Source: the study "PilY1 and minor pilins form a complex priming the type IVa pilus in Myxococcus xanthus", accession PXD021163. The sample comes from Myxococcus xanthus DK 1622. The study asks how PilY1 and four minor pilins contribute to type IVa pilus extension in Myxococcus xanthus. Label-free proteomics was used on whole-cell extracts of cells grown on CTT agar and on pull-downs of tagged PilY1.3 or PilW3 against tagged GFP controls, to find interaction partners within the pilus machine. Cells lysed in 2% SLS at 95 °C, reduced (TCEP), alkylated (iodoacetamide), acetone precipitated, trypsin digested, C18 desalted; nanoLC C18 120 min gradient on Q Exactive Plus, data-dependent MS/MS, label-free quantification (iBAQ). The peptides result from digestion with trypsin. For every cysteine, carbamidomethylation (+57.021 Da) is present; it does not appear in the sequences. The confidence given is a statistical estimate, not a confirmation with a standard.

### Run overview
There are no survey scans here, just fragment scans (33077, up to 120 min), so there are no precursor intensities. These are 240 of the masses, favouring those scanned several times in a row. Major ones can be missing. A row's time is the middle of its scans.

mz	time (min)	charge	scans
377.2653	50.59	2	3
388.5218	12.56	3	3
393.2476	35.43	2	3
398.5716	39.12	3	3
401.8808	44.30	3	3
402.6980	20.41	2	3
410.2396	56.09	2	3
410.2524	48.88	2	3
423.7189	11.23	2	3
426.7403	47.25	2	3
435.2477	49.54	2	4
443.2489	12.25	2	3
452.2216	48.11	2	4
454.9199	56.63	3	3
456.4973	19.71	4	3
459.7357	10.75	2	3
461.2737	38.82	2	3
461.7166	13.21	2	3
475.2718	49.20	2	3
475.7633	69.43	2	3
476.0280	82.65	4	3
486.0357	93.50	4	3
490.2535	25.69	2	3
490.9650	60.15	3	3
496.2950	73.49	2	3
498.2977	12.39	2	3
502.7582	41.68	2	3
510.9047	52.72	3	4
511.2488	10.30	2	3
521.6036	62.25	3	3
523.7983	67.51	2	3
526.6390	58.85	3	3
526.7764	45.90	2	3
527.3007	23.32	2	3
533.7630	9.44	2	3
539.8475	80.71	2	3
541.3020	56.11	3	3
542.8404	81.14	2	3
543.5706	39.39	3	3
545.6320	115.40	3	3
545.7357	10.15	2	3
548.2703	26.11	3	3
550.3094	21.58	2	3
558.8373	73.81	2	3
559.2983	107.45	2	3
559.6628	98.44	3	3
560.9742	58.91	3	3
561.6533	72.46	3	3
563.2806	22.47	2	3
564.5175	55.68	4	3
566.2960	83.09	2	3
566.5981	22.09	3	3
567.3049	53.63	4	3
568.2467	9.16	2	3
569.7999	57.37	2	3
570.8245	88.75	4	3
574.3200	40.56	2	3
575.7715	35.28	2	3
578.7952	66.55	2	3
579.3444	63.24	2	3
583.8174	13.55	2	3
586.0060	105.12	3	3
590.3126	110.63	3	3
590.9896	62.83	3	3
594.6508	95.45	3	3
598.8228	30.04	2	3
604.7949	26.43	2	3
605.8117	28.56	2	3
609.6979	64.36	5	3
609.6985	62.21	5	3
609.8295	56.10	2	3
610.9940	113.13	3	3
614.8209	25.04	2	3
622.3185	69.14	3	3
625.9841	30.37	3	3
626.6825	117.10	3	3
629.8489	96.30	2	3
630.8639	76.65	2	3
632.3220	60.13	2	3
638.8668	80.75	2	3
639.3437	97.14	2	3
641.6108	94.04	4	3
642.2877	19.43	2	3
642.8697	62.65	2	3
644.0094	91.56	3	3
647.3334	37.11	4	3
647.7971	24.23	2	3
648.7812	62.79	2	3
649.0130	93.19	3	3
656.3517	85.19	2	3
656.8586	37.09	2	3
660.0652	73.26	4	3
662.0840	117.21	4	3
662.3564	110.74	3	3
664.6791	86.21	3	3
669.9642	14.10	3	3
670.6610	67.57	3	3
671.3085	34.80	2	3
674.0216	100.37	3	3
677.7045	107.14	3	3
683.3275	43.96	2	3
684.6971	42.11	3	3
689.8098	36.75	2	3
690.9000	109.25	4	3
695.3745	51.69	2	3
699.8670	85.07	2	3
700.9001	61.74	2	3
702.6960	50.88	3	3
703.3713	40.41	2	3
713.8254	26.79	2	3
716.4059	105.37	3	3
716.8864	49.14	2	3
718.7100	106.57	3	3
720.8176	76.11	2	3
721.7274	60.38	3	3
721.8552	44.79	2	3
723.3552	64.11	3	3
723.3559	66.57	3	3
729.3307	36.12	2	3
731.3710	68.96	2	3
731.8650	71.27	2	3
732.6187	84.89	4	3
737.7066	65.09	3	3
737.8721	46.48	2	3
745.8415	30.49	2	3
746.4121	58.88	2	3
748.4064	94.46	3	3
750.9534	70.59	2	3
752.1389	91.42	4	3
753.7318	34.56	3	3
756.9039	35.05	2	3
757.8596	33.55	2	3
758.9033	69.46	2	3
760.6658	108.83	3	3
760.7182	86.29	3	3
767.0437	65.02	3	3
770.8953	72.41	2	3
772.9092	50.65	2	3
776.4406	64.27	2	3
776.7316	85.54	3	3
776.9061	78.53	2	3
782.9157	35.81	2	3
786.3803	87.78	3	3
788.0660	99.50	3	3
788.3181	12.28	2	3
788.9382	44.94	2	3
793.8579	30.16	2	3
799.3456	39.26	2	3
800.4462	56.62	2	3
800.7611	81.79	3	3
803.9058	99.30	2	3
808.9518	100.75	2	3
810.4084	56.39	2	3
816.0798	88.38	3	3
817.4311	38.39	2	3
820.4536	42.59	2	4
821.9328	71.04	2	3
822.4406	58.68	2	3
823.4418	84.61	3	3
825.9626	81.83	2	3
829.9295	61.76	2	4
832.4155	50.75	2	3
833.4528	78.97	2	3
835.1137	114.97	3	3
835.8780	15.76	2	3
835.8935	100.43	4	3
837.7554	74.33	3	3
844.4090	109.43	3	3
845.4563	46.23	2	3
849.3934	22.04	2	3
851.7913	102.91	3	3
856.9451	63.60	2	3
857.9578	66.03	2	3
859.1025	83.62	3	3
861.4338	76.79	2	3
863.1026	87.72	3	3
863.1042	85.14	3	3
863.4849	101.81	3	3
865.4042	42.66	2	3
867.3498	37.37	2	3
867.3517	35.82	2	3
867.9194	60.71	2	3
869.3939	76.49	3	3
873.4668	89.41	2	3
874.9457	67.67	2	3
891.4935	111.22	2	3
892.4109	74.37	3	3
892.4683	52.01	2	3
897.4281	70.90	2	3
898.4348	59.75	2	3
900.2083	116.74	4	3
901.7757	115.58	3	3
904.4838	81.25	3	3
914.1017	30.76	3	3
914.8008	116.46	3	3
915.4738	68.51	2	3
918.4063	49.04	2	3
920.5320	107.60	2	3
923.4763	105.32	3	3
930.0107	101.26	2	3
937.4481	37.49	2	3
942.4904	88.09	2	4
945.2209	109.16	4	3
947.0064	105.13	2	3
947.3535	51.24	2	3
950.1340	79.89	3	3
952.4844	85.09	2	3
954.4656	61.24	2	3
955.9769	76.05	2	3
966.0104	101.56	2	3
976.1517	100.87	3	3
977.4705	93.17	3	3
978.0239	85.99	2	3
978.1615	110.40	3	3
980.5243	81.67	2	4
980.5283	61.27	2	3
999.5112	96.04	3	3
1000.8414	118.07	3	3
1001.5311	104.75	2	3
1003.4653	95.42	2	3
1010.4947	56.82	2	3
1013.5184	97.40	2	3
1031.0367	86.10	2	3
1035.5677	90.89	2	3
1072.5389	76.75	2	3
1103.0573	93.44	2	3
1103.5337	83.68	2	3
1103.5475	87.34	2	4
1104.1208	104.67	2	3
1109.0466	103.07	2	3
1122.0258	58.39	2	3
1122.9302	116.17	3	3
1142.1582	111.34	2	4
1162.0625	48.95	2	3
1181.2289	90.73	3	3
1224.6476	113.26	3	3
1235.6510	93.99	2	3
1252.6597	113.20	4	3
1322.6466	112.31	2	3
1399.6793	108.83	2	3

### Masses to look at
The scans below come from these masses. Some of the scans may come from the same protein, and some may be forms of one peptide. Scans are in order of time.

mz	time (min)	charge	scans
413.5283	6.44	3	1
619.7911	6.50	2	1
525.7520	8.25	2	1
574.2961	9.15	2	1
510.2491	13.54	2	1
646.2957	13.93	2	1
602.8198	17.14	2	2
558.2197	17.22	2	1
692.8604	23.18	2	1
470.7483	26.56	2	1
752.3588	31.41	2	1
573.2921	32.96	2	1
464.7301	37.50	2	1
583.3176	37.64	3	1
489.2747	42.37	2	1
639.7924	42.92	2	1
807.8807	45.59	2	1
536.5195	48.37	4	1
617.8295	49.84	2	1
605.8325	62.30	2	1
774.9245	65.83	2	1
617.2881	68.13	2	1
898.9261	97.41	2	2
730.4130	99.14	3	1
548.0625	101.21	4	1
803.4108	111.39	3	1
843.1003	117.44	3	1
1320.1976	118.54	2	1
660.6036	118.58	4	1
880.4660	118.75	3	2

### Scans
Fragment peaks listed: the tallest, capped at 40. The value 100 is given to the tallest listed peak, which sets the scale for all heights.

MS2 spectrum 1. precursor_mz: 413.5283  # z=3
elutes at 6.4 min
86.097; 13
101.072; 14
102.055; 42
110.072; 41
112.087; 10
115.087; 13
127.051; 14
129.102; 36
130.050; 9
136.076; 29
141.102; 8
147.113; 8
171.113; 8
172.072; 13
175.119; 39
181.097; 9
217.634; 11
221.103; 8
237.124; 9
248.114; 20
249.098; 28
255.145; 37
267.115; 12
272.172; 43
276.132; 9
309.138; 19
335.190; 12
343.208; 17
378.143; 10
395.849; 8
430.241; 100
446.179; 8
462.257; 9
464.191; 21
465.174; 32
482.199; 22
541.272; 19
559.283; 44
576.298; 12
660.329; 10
Peptide: QHESPTESAPR
Confidence in the match: 90%
Protein: Farnesoic acid O-methyl transferase domain-containing protein (MXAN_5867, Q1D019)
Peak identities: a1 = 101.072; imm(E) = 102.055; imm(H) = 110.072; imm(R-NH3) = 112.087; y1 = 175.119; b2-H2O = 248.114; b2-NH3 = 249.098; y2-NH3 = 255.145; y2 = 272.172; y3 = 343.208; b3-NH3 = 378.143; y4 = 430.241; b4-H2O = 464.191; b4-NH3 = 465.174; b4 = 482.199; y5-H2O = 541.272; y5 = 559.283; y6 = 660.329

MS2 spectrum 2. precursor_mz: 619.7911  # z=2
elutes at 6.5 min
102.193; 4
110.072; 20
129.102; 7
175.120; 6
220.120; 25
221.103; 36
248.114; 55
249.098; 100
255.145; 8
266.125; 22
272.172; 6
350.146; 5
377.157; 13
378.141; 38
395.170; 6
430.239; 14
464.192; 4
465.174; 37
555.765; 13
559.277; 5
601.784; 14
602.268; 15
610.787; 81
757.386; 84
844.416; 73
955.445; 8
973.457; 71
Same neutral mass as scan 1, in a different charge state and at about the same time. Shared peaks include that scan's y1, y2, y4 and y5.
Peptide: QHESPTESAPR
Confidence in the match: 99%
Protein: Farnesoic acid O-methyl transferase domain-containing protein (MXAN_5867, Q1D019)
Peak identities: imm(H) = 110.072; y1 = 175.120; b2-H2O = 248.114; b2-NH3 = 249.098; y2-NH3 = 255.145; b2 = 266.125; y2 = 272.172; b3-H2O = 377.157; b3-NH3 = 378.141; b3 = 395.170; y4 = 430.239; b4-H2O = 464.192; b4-NH3 = 465.174; y10^2 = 555.765; y5 = 559.277; prec-H2O^2 = 610.787; y7 = 757.386; y8 = 844.416; y9-H2O = 955.445; y9 = 973.457

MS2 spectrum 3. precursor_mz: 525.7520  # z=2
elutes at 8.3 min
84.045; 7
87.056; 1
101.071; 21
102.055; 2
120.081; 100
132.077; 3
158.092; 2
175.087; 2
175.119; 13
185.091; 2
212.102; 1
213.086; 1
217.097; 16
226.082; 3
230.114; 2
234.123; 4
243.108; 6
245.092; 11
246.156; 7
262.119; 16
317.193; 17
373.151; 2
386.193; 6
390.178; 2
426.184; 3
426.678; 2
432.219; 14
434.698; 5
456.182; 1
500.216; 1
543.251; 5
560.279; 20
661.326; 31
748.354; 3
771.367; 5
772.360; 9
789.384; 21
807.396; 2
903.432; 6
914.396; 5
Peptide: FNQTQDAAR
Confidence in the match: 99%
Protein: PilZ domain-containing protein (MXAN_4567, Q1D3N8)
Peak identities: imm(Q-NH3) = 84.045; imm(N) = 87.056; imm(Q) = 101.071; imm(F) = 120.081; y1-NH3 = 158.092; y1 = 175.119; QT-H2O internal = 212.102; QT internal = 230.114; a2 = 234.123; NQ internal = 243.108; b2-NH3 = 245.092; y2 = 246.156; b2 = 262.119; y3 = 317.193; b3-NH3 = 373.151; y7-H2O^2 = 386.193; b3 = 390.178; y4 = 432.219; y5-NH3 = 543.251; y5 = 560.279; y6 = 661.326; y7-NH3 = 772.360; y7 = 789.384; y8 = 903.432

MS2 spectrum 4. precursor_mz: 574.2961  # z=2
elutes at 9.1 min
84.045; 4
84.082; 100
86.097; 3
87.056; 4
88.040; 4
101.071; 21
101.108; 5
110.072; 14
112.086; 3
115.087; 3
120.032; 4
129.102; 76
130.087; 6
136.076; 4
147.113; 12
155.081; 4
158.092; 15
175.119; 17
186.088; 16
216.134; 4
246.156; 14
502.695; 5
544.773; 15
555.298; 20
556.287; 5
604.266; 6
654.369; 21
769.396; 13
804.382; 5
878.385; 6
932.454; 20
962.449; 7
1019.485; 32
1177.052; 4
Peptide: KSYDVGSHVR
Confidence in the match: 99%
Protein: PilZ domain-containing protein (MXAN_4567, Q1D3N8)
Peak identities: imm(K-NH3) = 84.082; imm(D) = 88.040; a1 = 101.108; imm(H) = 110.072; imm(R-NH3) = 112.086; imm(Y) = 136.076; y1-NH3 = 158.092; y1 = 175.119; b2 = 216.134; y5 = 555.298; y6 = 654.369; y7 = 769.396; y8 = 932.454; y9 = 1019.485

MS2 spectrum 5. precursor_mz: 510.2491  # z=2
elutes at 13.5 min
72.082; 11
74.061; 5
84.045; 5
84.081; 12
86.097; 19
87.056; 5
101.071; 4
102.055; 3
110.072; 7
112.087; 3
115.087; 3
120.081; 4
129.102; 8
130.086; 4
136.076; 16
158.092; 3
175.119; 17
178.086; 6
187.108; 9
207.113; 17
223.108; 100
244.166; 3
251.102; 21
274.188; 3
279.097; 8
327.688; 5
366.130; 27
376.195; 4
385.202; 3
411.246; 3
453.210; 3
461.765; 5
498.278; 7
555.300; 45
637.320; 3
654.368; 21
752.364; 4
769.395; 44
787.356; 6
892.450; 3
Against scan 4, this peptide measures about 128.09 Da lighter. Recurring here: scan 4's y1, y5, y6 and y7.
Peptide: SYDVGSHVR
Confidence in the match: 99%
Protein: PilZ domain-containing protein (MXAN_4567, Q1D3N8)
Peak identities: imm(V) = 72.082; imm(H) = 110.072; imm(R-NH3) = 112.087; imm(Y) = 136.076; y1-NH3 = 158.092; y1 = 175.119; a2 = 223.108; b2 = 251.102; y2 = 274.188; YD internal = 279.097; y6^2 = 327.688; b3 = 366.130; y7-H2O^2 = 376.195; y7^2 = 385.202; y3 = 411.246; y4 = 498.278; y5 = 555.300; y6 = 654.368; y7-NH3 = 752.364; y7 = 769.395

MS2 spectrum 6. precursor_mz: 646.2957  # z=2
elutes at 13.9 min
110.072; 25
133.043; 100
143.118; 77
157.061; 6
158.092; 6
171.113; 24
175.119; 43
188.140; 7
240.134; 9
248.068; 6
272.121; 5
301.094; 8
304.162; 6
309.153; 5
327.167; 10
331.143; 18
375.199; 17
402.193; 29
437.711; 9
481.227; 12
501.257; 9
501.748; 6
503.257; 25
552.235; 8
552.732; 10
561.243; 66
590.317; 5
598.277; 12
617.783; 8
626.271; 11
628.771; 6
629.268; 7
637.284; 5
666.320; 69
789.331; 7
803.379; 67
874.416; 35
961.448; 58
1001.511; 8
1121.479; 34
Peptide: GLCSAHYQAER
Confidence in the match: 99%
Protein: Vegetative protein (MXAN_2650, Q1D904)
Peak identities: imm(H) = 110.072; imm(C(cam)) = 133.043; a2 = 143.118; y1-NH3 = 158.092; b2 = 171.113; y1 = 175.119; CS internal = 248.068; y2 = 304.162; b3 = 331.143; y3 = 375.199; y6^2 = 402.193; y7^2 = 437.711; y8^2 = 481.227; y4 = 503.257; y9-H2O^2 = 552.235; y9-NH3^2 = 552.732; y9^2 = 561.243; a6 = 598.277; y10^2 = 617.783; b6 = 626.271; prec-H2O^2 = 637.284; y5 = 666.320; b7 = 789.331; y6 = 803.379; y7 = 874.416; y8 = 961.448; y9 = 1121.479

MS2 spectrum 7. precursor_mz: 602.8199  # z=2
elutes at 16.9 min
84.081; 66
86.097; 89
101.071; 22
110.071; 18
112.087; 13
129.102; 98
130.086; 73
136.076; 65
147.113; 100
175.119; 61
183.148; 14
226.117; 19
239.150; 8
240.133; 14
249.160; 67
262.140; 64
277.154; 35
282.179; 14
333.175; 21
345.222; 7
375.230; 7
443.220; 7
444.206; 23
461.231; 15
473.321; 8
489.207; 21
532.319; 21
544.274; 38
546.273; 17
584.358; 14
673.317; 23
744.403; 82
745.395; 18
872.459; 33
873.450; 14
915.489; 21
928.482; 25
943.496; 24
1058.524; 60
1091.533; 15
Peptide: LYVRPDQADK
Confidence in the match: 99%
Protein: HD domain protein (MXAN_5950, Q1CZT6)
Peak identities: imm(K-NH3) = 84.081; imm(L/I) = 86.097; imm(Q) = 101.071; imm(R-NH3) = 112.087; y1-H2O = 129.102; y1-NH3 = 130.086; imm(Y) = 136.076; y1 = 147.113; a2 = 249.160; y2 = 262.140; b2 = 277.154; y3 = 333.175; y4-H2O = 443.220; y4-NH3 = 444.206; y4 = 461.231; b4 = 532.319; y9^2 = 546.273; y6 = 673.317; b6 = 744.403; b7 = 872.459; y8 = 928.482; b8 = 943.496; b9 = 1058.524; y9 = 1091.533

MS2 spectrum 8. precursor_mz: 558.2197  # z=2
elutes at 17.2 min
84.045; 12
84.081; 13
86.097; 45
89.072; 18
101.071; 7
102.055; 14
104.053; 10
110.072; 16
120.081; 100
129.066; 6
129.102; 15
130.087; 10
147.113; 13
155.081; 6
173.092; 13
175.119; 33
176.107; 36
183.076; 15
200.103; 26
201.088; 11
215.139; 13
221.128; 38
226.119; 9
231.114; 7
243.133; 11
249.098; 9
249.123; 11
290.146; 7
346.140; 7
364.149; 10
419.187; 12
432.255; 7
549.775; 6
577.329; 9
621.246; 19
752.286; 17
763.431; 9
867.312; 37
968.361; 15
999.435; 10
Peptide: FTDMSDEDR
Confidence in the match: 99%
Protein: PilZ domain-containing protein (MXAN_4567, Q1D3N8)
Peak identities: imm(E-H2O) = 84.045; imm(E) = 102.055; imm(M) = 104.053; imm(F) = 120.081; y1 = 175.119; a2 = 221.128; b2-H2O = 231.114; b2 = 249.123; y2 = 290.146; b3-H2O = 346.140; b3 = 364.149; y3 = 419.187; y5 = 621.246; y6 = 752.286; y7 = 867.312; y8 = 968.361

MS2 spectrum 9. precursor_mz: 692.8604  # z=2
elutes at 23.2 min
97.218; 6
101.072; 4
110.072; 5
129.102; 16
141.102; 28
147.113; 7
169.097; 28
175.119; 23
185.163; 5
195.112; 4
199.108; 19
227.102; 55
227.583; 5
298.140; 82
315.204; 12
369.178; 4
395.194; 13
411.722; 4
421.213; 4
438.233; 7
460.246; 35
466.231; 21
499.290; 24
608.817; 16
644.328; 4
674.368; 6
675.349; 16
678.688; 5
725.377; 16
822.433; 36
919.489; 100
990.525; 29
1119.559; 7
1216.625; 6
Peptide: PAPEAPPPEPSPAK
Confidence in the match: 99%
Protein: TonB family protein (MXAN_5755, Q1D0D1)
Peak identities: y1-H2O = 129.102; a2 = 141.102; y1 = 147.113; b2 = 169.097; PP internal = 195.112; PE-CO internal = 199.108; PE internal = 227.102; APE internal = 298.140; y3 = 315.204; APEA internal = 369.178; b4 = 395.194; y8^2 = 411.722; a5 = 438.233; y9^2 = 460.246; b5 = 466.231; y5 = 499.290; y12^2 = 608.817; y13^2 = 644.328; y7 = 725.377; y8 = 822.433; y9 = 919.489; y10 = 990.525; y11 = 1119.559; y12 = 1216.625

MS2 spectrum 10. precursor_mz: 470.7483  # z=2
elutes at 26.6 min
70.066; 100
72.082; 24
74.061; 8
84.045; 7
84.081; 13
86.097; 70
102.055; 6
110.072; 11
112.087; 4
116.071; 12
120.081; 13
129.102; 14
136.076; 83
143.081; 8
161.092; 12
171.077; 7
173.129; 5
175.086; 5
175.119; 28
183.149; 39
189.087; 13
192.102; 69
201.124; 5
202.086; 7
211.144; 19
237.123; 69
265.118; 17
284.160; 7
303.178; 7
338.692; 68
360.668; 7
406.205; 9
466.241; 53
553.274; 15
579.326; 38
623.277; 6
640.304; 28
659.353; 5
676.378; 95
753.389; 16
Peptide: YTPLYQR
Confidence in the match: 99%
Protein: HD domain protein (MXAN_5950, Q1CZT6)
Peak identities: imm(P) = 70.066; imm(T) = 74.061; imm(Q-NH3) = 84.045; imm(L/I) = 86.097; imm(R-NH3) = 112.087; imm(Y) = 136.076; y1 = 175.119; PL-CO internal = 183.149; PL internal = 211.144; a2 = 237.123; b2 = 265.118; y2 = 303.178; y5^2 = 338.692; y3 = 466.241; y4 = 579.326; y5-NH3 = 659.353; y5 = 676.378
Probably mixed in: STLSFSGSR/2 at m/z 471.24, with b2 = 189.087; y4 = 406.205; y5 = 553.274; y6 = 640.304; y7 = 753.389

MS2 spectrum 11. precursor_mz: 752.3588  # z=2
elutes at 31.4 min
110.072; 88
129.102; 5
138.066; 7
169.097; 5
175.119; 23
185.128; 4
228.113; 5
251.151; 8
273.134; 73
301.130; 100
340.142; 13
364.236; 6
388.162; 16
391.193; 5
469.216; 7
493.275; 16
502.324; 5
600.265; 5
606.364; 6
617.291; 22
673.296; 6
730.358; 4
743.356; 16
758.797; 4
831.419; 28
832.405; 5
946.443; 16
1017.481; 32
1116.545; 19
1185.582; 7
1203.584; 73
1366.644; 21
Peptide: HYSVADTIPESER
Confidence in the match: 99%
Protein: TonB family protein (MXAN_5755, Q1D0D1)
Peak identities: imm(H) = 110.072; y1 = 175.119; a2 = 273.134; b2 = 301.130; b3 = 388.162; y3 = 391.193; b4-H2O = 469.216; y5-NH3 = 600.265; y5 = 617.291; b6 = 673.296; prec-H2O^2 = 743.356; y7 = 831.419; y8 = 946.443; y9 = 1017.481; y10 = 1116.545; y11-H2O = 1185.582; y11 = 1203.584; y12 = 1366.644

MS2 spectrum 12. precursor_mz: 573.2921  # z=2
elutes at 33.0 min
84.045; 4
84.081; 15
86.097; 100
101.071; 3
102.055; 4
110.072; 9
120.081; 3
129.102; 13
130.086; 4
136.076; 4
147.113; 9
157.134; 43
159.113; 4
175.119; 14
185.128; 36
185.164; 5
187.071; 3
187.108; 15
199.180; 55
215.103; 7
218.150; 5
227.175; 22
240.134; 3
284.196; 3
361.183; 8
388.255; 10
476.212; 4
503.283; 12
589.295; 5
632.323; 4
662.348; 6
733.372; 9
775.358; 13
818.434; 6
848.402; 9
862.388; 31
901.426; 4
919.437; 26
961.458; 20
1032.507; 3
Peptide: AIVSGELDADR
Confidence in the match: 99%
Protein: HD domain protein (MXAN_5950, Q1CZT6)
Peak identities: imm(E-H2O) = 84.045; imm(L/I) = 86.097; imm(E) = 102.055; a2 = 157.134; VS-CO internal = 159.113; y1 = 175.119; b2 = 185.128; GE internal = 187.071; VS internal = 187.108; b3 = 284.196; y3 = 361.183; y4 = 476.212; y5 = 589.295; y7 = 775.358; y8 = 862.388; y9 = 961.458
Probably mixed in: LLADTEDGLAK/2 at m/z 573.31, with y1 = 147.113; y2 = 218.150; b2 = 227.175; y4 = 388.255; y5 = 503.283; y6 = 632.323; y7 = 733.372; y8 = 848.402; y9 = 919.437

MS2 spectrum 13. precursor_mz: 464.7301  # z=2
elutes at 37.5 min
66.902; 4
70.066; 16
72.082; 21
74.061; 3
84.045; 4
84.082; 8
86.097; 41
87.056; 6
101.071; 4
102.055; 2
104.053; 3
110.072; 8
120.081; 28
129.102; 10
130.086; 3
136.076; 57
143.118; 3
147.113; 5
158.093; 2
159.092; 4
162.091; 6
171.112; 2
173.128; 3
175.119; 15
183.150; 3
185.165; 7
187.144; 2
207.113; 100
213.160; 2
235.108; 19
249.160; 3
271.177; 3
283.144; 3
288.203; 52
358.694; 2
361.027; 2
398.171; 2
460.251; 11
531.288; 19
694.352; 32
Peptide: SFYAGDLR
Confidence in the match: 99%
Protein: Farnesoic acid O-methyl transferase domain-containing protein (MXAN_5867, Q1D019)
Peak identities: imm(L/I) = 86.097; imm(F) = 120.081; imm(Y) = 136.076; y1-NH3 = 158.093; y1 = 175.119; a2 = 207.113; b2 = 235.108; y2-NH3 = 271.177; y2 = 288.203; b3 = 398.171; y4 = 460.251; y5 = 531.288; y6 = 694.352

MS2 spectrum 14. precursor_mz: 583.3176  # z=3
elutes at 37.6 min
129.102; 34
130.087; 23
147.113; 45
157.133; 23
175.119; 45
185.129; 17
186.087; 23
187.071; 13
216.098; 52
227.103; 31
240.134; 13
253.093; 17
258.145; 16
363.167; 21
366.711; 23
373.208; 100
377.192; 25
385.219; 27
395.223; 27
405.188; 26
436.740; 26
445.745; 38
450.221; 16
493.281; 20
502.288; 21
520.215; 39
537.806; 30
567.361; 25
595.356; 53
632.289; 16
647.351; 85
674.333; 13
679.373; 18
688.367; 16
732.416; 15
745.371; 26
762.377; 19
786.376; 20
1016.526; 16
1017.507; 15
Peptide: IRDPIHGTIAVSDPEK
Confidence in the match: 99%
Protein: HD domain protein (MXAN_5950, Q1CZT6)
Peak identities: y1-H2O = 129.102; y1-NH3 = 130.087; y1 = 147.113; IA-CO internal = 157.133; IA internal = 185.129; PE internal = 227.103; y2-H2O = 258.145; b6^2 = 366.711; y3 = 373.208; b3 = 385.219; b7^2 = 395.223; b8-H2O^2 = 436.740; b8^2 = 445.745; b9-H2O^2 = 493.281; b9^2 = 502.288; b10^2 = 537.806; a5 = 567.361; b5 = 595.356; y6 = 674.333; b13^2 = 688.367; b6 = 732.416; y7 = 745.371; y10 = 1016.526

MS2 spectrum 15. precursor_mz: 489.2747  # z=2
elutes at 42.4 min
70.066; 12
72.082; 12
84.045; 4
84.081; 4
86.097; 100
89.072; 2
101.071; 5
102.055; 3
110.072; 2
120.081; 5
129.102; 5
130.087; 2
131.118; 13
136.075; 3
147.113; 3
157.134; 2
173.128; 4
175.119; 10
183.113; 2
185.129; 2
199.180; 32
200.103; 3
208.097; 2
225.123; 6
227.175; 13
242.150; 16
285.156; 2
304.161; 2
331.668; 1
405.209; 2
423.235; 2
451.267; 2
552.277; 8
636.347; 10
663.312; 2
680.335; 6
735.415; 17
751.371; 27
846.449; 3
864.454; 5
Peptide: LLAQFTER
Confidence in the match: 99%
Protein: HD domain protein (MXAN_5950, Q1CZT6)
Peak identities: imm(E-H2O) = 84.045; imm(L/I) = 86.097; imm(Q) = 101.071; imm(E) = 102.055; imm(F) = 120.081; LA-CO internal = 157.134; y1 = 175.119; LA internal = 185.129; a2 = 199.180; AQ internal = 200.103; b2 = 227.175; y2 = 304.161; y5-H2O^2 = 331.668; y3 = 405.209; y4 = 552.277; y5-NH3 = 663.312; y5 = 680.335; y6 = 751.371; y7-H2O = 846.449; y7 = 864.454

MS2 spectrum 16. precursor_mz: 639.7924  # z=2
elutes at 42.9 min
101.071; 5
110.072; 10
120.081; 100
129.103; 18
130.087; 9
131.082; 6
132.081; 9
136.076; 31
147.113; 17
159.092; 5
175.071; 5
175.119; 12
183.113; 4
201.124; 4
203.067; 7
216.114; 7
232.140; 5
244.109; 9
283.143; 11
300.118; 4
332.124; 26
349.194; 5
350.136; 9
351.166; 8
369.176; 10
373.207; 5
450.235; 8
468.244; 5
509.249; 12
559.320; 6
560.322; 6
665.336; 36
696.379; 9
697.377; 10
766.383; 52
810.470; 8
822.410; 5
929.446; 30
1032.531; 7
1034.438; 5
Peptide: DSFYTGVNYGR
Confidence in the match: 99%
Protein: HD domain protein (MXAN_5950, Q1CZT6)
Peak identities: imm(F) = 120.081; imm(Y) = 136.076; a2 = 175.071; y1 = 175.119; b2 = 203.067; y2 = 232.140; b3-H2O = 332.124; b3 = 350.136; y4 = 509.249; y6 = 665.336; y7 = 766.383; y8 = 929.446

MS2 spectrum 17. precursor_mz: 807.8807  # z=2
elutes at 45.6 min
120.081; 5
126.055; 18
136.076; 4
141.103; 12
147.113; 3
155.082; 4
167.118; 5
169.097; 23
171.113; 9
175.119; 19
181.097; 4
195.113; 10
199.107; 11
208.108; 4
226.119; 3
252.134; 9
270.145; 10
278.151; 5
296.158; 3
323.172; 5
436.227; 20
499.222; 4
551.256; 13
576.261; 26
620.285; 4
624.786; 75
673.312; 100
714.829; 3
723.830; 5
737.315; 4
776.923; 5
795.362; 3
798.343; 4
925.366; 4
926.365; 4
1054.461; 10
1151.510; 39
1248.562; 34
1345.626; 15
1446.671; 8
Peptide: APTPPPGPYADDFNR
Confidence in the match: 99%
Protein: Farnesoic acid O-methyl transferase domain-containing protein (MXAN_5867, Q1D019)
Peak identities: imm(F) = 120.081; imm(Y) = 136.076; a2 = 141.103; PG internal = 155.082; PP-CO internal = 167.118; b2 = 169.097; PT-CO internal = 171.113; y1 = 175.119; PT-H2O internal = 181.097; PP internal = 195.113; PT internal = 199.107; b3-H2O = 252.134; b3 = 270.145; PTP-H2O internal = 278.151; PTP internal = 296.158; y3 = 436.227; y8^2 = 499.222; y4 = 551.256; y10^2 = 576.261; y11^2 = 624.786; y12^2 = 673.312; y13-H2O^2 = 714.829; y13^2 = 723.830; y6 = 737.315; y9 = 1054.461; y10 = 1151.510; y11 = 1248.562; y12 = 1345.626; y13 = 1446.671

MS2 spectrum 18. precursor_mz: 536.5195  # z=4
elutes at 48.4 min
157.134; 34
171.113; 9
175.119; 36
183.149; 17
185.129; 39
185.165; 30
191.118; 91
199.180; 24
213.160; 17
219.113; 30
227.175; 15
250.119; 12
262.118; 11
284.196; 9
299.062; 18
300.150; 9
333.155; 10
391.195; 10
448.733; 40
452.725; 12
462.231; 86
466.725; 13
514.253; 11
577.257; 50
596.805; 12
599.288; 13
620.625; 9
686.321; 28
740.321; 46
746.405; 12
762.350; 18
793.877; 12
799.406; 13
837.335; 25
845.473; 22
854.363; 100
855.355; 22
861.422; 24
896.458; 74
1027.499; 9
Peptide: LAVLCHDLGHMPLSHASER
Confidence in the match: 99%
Protein: HD domain protein (MXAN_5950, Q1CZT6)
Peak identities: a2 = 157.134; AV internal = 171.113; y1 = 175.119; b2 = 185.129; VL-CO internal = 185.165; VL internal = 213.160; b3 = 284.196; y5^2 = 300.150; y3 = 391.195; y8^2 = 448.733; y4 = 462.231; y9^2 = 514.253; y5 = 599.288; y16^3 = 620.625; y6 = 686.321; y14^2 = 793.877; y7 = 799.406; y8 = 896.458; y9 = 1027.499

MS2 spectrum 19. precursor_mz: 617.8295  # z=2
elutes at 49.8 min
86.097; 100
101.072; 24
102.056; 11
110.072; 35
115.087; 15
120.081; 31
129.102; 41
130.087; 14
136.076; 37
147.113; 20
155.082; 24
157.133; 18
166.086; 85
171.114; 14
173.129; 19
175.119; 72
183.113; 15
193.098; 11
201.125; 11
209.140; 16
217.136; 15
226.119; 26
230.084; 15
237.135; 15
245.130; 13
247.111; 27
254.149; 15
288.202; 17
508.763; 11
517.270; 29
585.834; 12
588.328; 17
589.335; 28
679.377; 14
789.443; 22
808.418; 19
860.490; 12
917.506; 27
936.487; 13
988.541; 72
Peptide: VM[Oxidation]AGASLVSLDR
Confidence in the match: 99%
Protein: Vegetative protein (MXAN_2650, Q1D904)
Peak identities: imm(L/I) = 86.097; y1 = 175.119; b2-CH4SO = 183.113; b2 = 247.111; b3-CH4SO = 254.149; y5 = 589.335; y7 = 789.443; y8 = 860.490; y9 = 917.506; y10 = 988.541

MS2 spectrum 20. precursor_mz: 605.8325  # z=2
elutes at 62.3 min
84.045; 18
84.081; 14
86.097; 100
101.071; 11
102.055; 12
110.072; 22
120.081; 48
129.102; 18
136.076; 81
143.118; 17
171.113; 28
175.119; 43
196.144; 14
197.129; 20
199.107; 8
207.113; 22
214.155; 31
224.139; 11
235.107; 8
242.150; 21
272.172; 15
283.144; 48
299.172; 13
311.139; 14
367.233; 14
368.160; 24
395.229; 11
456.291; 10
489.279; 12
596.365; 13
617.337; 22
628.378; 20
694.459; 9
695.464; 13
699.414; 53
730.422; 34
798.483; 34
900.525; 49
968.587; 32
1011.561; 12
Peptide: YFGLLQSQVR
Confidence in the match: 99%
Protein: TonB family protein (MXAN_5755, Q1D0D1)
Peak identities: imm(Q-NH3) = 84.045; imm(L/I) = 86.097; imm(Q) = 101.071; imm(F) = 120.081; imm(Y) = 136.076; GL-CO internal = 143.118; GL internal = 171.113; y1 = 175.119; a2 = 283.144; b2 = 311.139; b3 = 368.160; y4 = 489.279; y5 = 617.337; y6 = 730.422; y8 = 900.525
Probably mixed in: QLGLVAATPLAR/2 at m/z 605.37, with b2 = 242.150; b3 = 299.172; y4 = 456.291; y6 = 628.378; y7 = 699.414; y8 = 798.483; y10 = 968.587

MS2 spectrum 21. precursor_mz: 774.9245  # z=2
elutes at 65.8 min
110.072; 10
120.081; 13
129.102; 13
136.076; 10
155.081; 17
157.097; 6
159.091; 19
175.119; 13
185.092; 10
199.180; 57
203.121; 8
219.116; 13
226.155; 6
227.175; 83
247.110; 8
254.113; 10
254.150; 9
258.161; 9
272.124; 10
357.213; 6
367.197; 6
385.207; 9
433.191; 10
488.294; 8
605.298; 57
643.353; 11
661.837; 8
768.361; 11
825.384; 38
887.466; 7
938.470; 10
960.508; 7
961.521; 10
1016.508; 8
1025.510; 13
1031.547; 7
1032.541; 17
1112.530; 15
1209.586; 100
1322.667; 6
Peptide: LIIPSSLGYGATGSGR
Confidence in the match: 99%
Protein: Peptidyl-prolyl cis-trans isomerase (MXAN_4085, Q1D510)
Peak identities: imm(Y) = 136.076; PS-CO internal = 157.097; y1 = 175.119; PS internal = 185.092; a2 = 199.180; b2 = 227.175; PSS-H2O internal = 254.113; PSS internal = 272.124; IPSS internal = 385.207; y7 = 605.298; y14^2 = 661.837; y8 = 768.361; y9 = 825.384; y10 = 938.470; y12 = 1112.530; y13 = 1209.586; y14 = 1322.667

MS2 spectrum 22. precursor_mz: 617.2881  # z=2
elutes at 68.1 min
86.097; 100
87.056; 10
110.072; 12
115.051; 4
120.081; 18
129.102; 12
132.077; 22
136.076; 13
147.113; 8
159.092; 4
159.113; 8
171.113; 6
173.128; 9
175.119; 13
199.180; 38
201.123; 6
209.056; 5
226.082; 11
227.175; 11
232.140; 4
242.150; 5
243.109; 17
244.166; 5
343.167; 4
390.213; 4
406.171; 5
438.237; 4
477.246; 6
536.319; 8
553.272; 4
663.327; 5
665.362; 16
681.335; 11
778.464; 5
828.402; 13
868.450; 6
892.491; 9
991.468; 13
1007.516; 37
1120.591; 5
Peptide: NQYFGFSGWK
Confidence in the match: 99%
Protein: Farnesoic acid O-methyl transferase domain-containing protein (MXAN_5867, Q1D019)
Peak identities: a1 = 87.056; imm(F) = 120.081; y1-H2O = 129.102; imm(Y) = 136.076; y1 = 147.113; imm(W) = 159.092; b2-NH3 = 226.082; b2 = 243.109; y3 = 390.213; b3 = 406.171; y4 = 477.246; y6-H2O = 663.327; y6 = 681.335; y7 = 828.402; y8 = 991.468
Probably mixed in: IIDNIEFITR/2 at m/z 617.35, with y1 = 175.119; b2 = 227.175; y4 = 536.319; y5 = 665.362; y7 = 892.491; y8 = 1007.516; y9 = 1120.591

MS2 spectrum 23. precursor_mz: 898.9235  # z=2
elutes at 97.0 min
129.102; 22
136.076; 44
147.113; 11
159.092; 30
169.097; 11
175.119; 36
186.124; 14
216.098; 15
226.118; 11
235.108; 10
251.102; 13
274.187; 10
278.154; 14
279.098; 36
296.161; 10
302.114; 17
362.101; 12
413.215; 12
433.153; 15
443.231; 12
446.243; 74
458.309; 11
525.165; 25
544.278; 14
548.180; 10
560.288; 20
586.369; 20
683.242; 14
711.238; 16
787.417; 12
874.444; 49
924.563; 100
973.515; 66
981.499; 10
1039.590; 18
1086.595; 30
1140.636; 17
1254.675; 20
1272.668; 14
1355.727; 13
Peptide: YDMDWIVSNLNPAMK
Confidence in the match: 99%
Protein: HD domain protein (MXAN_5950, Q1CZT6)
Peak identities: y1-H2O = 129.102; imm(Y) = 136.076; y1 = 147.113; imm(W) = 159.092; PA internal = 169.097; a2 = 251.102; y2 = 278.154; b2 = 279.098; DW internal = 302.114; DMD internal = 362.101; MDW internal = 433.153; y4 = 446.243; b4 = 525.165; DMDW internal = 548.180; y5 = 560.288; b5 = 711.238; y7 = 787.417; y8 = 874.444; y9 = 973.515; y10 = 1086.595; y11-H2O = 1254.675; y11 = 1272.668

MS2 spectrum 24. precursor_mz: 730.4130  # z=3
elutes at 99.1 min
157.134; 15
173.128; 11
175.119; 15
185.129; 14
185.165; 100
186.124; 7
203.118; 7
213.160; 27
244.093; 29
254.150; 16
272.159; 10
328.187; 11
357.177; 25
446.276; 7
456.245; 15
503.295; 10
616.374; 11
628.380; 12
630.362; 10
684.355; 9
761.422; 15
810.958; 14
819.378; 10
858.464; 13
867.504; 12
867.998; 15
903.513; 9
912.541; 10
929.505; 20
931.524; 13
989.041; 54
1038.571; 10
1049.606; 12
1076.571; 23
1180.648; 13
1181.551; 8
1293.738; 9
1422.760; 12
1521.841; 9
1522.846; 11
Peptide: LVDGALVVELMHNRPVWLK
Confidence in the match: 99%
Protein: Farnesoic acid O-methyl transferase domain-containing protein (MXAN_5867, Q1D019)
Peak identities: AL-CO internal = 157.134; AL internal = 185.129; a2 = 185.165; b2 = 213.160; DGA internal = 244.093; b3 = 328.187; DGAL internal = 357.177; y3 = 446.276; b5 = 456.245; y12^2 = 761.422; y13^2 = 810.958; y14^2 = 867.504; y7 = 912.541; y16^2 = 931.524; y17^2 = 989.041; y18^2 = 1038.571; y8 = 1049.606; y9 = 1180.648; y10 = 1293.738; y11 = 1422.760; y12 = 1521.841; y12 iso1 = 1522.846

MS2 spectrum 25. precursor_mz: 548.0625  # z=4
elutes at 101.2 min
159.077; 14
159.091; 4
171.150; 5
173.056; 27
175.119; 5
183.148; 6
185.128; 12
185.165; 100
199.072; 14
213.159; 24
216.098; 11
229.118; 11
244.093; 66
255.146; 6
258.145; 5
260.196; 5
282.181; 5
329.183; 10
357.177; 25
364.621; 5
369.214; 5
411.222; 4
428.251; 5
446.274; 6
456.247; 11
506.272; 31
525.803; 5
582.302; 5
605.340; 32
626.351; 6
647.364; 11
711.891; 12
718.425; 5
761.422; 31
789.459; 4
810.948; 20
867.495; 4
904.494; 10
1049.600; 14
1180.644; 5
Same neutral mass as scan 24, in a different charge state, but 2 min later. The peaks in common include that scan's b2, b5, y3, y8, y9, y12^2, y13^2 and y14^2.
Peptide: LVDGALVVELMHNRPVWLK
Confidence in the match: 99%
Protein: Farnesoic acid O-methyl transferase domain-containing protein (MXAN_5867, Q1D019)
Peak identities: imm(W) = 159.091; DG internal = 173.056; AL internal = 185.128; a2 = 185.165; b2 = 213.159; VE internal = 229.118; DGA internal = 244.093; y2 = 260.196; DGAL internal = 357.177; a5 = 428.251; y3 = 446.274; b5 = 456.247; y9-NH3^2 = 582.302; y10^2 = 647.364; y11^2 = 711.891; y12^2 = 761.422; y13^2 = 810.948; y14^2 = 867.495; y8 = 1049.600; y9 = 1180.644

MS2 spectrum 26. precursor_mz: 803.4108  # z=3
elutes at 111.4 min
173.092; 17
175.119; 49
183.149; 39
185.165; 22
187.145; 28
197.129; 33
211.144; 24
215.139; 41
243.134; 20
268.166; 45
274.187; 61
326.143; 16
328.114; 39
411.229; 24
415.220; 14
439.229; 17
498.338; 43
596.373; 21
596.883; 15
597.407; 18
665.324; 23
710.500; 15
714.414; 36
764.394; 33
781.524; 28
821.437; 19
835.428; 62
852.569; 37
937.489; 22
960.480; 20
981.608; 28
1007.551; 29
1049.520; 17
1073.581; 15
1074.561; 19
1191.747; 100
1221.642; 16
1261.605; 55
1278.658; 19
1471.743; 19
Peptide: NNPLWLQAPLPDDVAVEFDVR
Confidence in the match: 99%
Protein: Farnesoic acid O-methyl transferase domain-containing protein (MXAN_5867, Q1D019)
Peak identities: y1 = 175.119; y2 = 274.187; b3 = 326.143; PDD internal = 328.114; b4 = 439.229; y5 = 665.324; y6 = 764.394; y7 = 835.428; b8 = 937.489; y9 = 1049.520; y11 = 1261.605; y13 = 1471.743

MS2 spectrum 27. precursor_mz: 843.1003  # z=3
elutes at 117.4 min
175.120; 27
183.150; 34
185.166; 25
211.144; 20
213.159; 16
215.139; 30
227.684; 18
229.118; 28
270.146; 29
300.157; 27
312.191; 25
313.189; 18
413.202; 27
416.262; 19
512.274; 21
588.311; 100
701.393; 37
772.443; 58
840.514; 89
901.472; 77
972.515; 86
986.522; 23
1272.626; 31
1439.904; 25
Peptide: ELSTVPLTPAM[Oxidation]VNWAEALGDAIGR
Confidence in the match: 90%
Protein: Vegetative protein (MXAN_2650, Q1D904)
Peak identities: y1 = 175.120; PL-CO internal = 183.150; PL internal = 211.144; a2 = 215.139; TPA internal = 270.146; DAI internal = 300.157; PLT internal = 312.191; b4-H2O = 413.202; y4 = 416.262; b5-H2O = 512.274; y6 = 588.311; y7 = 701.393; y8 = 772.443; y9 = 901.472; y10 = 972.515; y12 = 1272.626

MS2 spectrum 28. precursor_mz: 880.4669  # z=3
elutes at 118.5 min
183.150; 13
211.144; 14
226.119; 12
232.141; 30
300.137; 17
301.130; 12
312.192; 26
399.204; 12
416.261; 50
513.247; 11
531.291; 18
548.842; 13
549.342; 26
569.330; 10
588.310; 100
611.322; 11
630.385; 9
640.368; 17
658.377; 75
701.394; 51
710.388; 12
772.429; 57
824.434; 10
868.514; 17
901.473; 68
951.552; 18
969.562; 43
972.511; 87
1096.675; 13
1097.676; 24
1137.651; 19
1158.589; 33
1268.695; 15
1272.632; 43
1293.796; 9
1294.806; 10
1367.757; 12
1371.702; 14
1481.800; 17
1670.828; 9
Relative to scan 27, the neutral mass is about 112.10 Da heavier. The peaks in common include scan 27's y4, y6, y7, y8, y9, y10 and y12.
Peptide: KELSTVPLTPAMVNWAEALGDAIGR
Confidence in the match: 99%
Protein: Vegetative protein (MXAN_2650, Q1D904)
Peak identities: PL-CO internal = 183.150; PL internal = 211.144; y2 = 232.141; PAM internal = 300.137; NW internal = 301.130; PLT internal = 312.192; PAMV internal = 399.204; y4 = 416.261; PAMVN internal = 513.247; y5 = 531.291; b11^2 = 569.330; y6 = 588.310; PLTPAM internal = 611.322; a6 = 630.385; b6-H2O = 640.368; b6 = 658.377; y7 = 701.394; y8 = 772.429; b8 = 868.514; y9 = 901.473; b9-H2O = 951.552; b9 = 969.562; y10 = 972.511; b11 = 1137.651; y11 = 1158.589; b12 = 1268.695; y12 = 1272.632; b13 = 1367.757; y13 = 1371.702; b14 = 1481.800; y16 = 1670.828

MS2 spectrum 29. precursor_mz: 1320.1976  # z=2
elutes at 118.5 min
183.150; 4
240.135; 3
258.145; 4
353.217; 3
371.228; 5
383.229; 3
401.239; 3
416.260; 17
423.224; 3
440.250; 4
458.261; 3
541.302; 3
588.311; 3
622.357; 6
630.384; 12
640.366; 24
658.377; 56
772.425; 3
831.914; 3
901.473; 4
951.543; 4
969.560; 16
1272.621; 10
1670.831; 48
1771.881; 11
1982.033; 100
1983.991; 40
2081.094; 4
The same neutral mass as scan 28, in a different charge state and at about the same time. Recurring here: scan 28's b6, b9, y4, y6, y8, y9, y12 and y16.
Peptide: KELSTVPLTPAMVNWAEALGDAIGR
Confidence in the match: 99%
Protein: Vegetative protein (MXAN_2650, Q1D904)
Peak identities: b2-H2O = 240.135; b2 = 258.145; b3-H2O = 353.217; b3 = 371.228; LTPA internal = 383.229; LSTV internal = 401.239; y4 = 416.260; b4-H2O = 440.250; b4 = 458.261; b5-H2O = 541.302; y6 = 588.311; a6 = 630.384; b6-H2O = 640.366; b6 = 658.377; y8 = 772.425; y9 = 901.473; b9-H2O = 951.543; b9 = 969.560; y12 = 1272.621; y16 = 1670.831; y17 = 1771.881; y19 = 1982.033; y20 = 2081.094

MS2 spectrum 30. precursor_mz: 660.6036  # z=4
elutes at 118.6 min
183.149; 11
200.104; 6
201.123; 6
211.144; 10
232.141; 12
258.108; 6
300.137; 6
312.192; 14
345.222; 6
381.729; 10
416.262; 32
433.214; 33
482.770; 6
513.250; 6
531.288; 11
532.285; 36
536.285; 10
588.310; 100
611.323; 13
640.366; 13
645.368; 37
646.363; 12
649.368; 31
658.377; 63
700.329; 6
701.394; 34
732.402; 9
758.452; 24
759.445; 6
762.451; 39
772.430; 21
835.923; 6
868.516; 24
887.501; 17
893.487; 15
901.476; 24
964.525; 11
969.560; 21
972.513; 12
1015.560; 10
Same neutral mass as scan 29, in a different charge state and at about the same time. The peaks in common include that scan's b6, b9, y4, y6, y8 and y9.
Peptide: KELSTVPLTPAMVNWAEALGDAIGR
Confidence in the match: 99%
Protein: Vegetative protein (MXAN_2650, Q1D904)
Peak identities: PL-CO internal = 183.149; LS internal = 201.123; PL internal = 211.144; y2 = 232.141; PAM internal = 300.137; PLT internal = 312.192; y3 = 345.222; y4 = 416.262; PAMVN internal = 513.250; y5 = 531.288; y6 = 588.310; PLTPAM internal = 611.323; b6-H2O = 640.366; b6 = 658.377; y7 = 701.394; b14-H2O^2 = 732.402; y8 = 772.430; y16^2 = 835.923; b8 = 868.516; y9 = 901.476; b9 = 969.560; y10 = 972.513

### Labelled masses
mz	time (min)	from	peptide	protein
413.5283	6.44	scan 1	QHESPTESAPR	Farnesoic acid O-methyl transferase domain-containing protein (Q1D019)
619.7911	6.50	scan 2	QHESPTESAPR	Farnesoic acid O-methyl transferase domain-containing protein (Q1D019)
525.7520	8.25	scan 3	FNQTQDAAR	PilZ domain-containing protein (Q1D3N8)
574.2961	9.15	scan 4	KSYDVGSHVR	PilZ domain-containing protein (Q1D3N8)
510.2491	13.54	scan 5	SYDVGSHVR	PilZ domain-containing protein (Q1D3N8)
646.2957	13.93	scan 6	GLCSAHYQAER	Vegetative protein (Q1D904)
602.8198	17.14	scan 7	LYVRPDQADK	HD domain protein (Q1CZT6)
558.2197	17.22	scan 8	FTDMSDEDR	PilZ domain-containing protein (Q1D3N8)
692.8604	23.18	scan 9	PAPEAPPPEPSPAK	TonB family protein (Q1D0D1)
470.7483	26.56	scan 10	YTPLYQR	HD domain protein (Q1CZT6)
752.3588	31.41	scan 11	HYSVADTIPESER	TonB family protein (Q1D0D1)
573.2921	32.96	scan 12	AIVSGELDADR	HD domain protein (Q1CZT6)
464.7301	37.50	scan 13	SFYAGDLR	Farnesoic acid O-methyl transferase domain-containing protein (Q1D019)
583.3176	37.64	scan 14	IRDPIHGTIAVSDPEK	HD domain protein (Q1CZT6)
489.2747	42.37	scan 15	LLAQFTER	HD domain protein (Q1CZT6)
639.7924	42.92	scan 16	DSFYTGVNYGR	HD domain protein (Q1CZT6)
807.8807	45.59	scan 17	APTPPPGPYADDFNR	Farnesoic acid O-methyl transferase domain-containing protein (Q1D019)
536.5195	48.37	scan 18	LAVLCHDLGHMPLSHASER	HD domain protein (Q1CZT6)
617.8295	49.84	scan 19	VM[Oxidation]AGASLVSLDR	Vegetative protein (Q1D904)
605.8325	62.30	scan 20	YFGLLQSQVR	TonB family protein (Q1D0D1)
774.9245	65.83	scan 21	LIIPSSLGYGATGSGR	Peptidyl-prolyl cis-trans isomerase (Q1D510)
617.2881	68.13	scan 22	NQYFGFSGWK	Farnesoic acid O-methyl transferase domain-containing protein (Q1D019)
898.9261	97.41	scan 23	YDMDWIVSNLNPAMK	HD domain protein (Q1CZT6)
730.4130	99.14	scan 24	LVDGALVVELMHNRPVWLK	Farnesoic acid O-methyl transferase domain-containing protein (Q1D019)
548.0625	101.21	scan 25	LVDGALVVELMHNRPVWLK	Farnesoic acid O-methyl transferase domain-containing protein (Q1D019)
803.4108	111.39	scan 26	NNPLWLQAPLPDDVAVEFDVR	Farnesoic acid O-methyl transferase domain-containing protein (Q1D019)
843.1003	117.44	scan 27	ELSTVPLTPAM[Oxidation]VNWAEALGDAIGR	Vegetative protein (Q1D904)
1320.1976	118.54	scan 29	KELSTVPLTPAMVNWAEALGDAIGR	Vegetative protein (Q1D904)
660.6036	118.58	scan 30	KELSTVPLTPAMVNWAEALGDAIGR	Vegetative protein (Q1D904)
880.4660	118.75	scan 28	KELSTVPLTPAMVNWAEALGDAIGR	Vegetative protein (Q1D904)

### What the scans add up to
- Scans 1, 2, 13, 17, 22, 24, 25 and 26: 6 peptides of Farnesoic acid O-methyl transferase domain-containing protein (MXAN_5867, Q1D019). These scans cover residues 11-21, 108-128, 286-300, 317-335, 367-374 and 454-463 of its 478 residues.
- Scans 3, 4, 5 and 8: 4 peptides of PilZ domain-containing protein (MXAN_4567, Q1D3N8). These scans cover residues 55-63, 83-92 and 122-130 of its 142 residues.
- Scans 6, 19, 27, 28, 29 and 30: 4 peptides of Vegetative protein (MXAN_2650, Q1D904). These scans cover residues 6-30, 65-76 and 91-101 of its 111 residues.
- Scans 7, 10, 12, 14, 15, 16, 18 and 23: 8 peptides of HD domain protein (MXAN_5950, Q1CZT6). These scans cover residues 3-18, 87-105, 189-199, 206-231, 325-332, 391-397 and 407-416 of its 431 residues.
- Scans 9, 11 and 20: 3 peptides of TonB family protein (MXAN_5755, Q1D0D1). These scans cover residues 89-102, 171-180 and 182-194 of its 262 residues.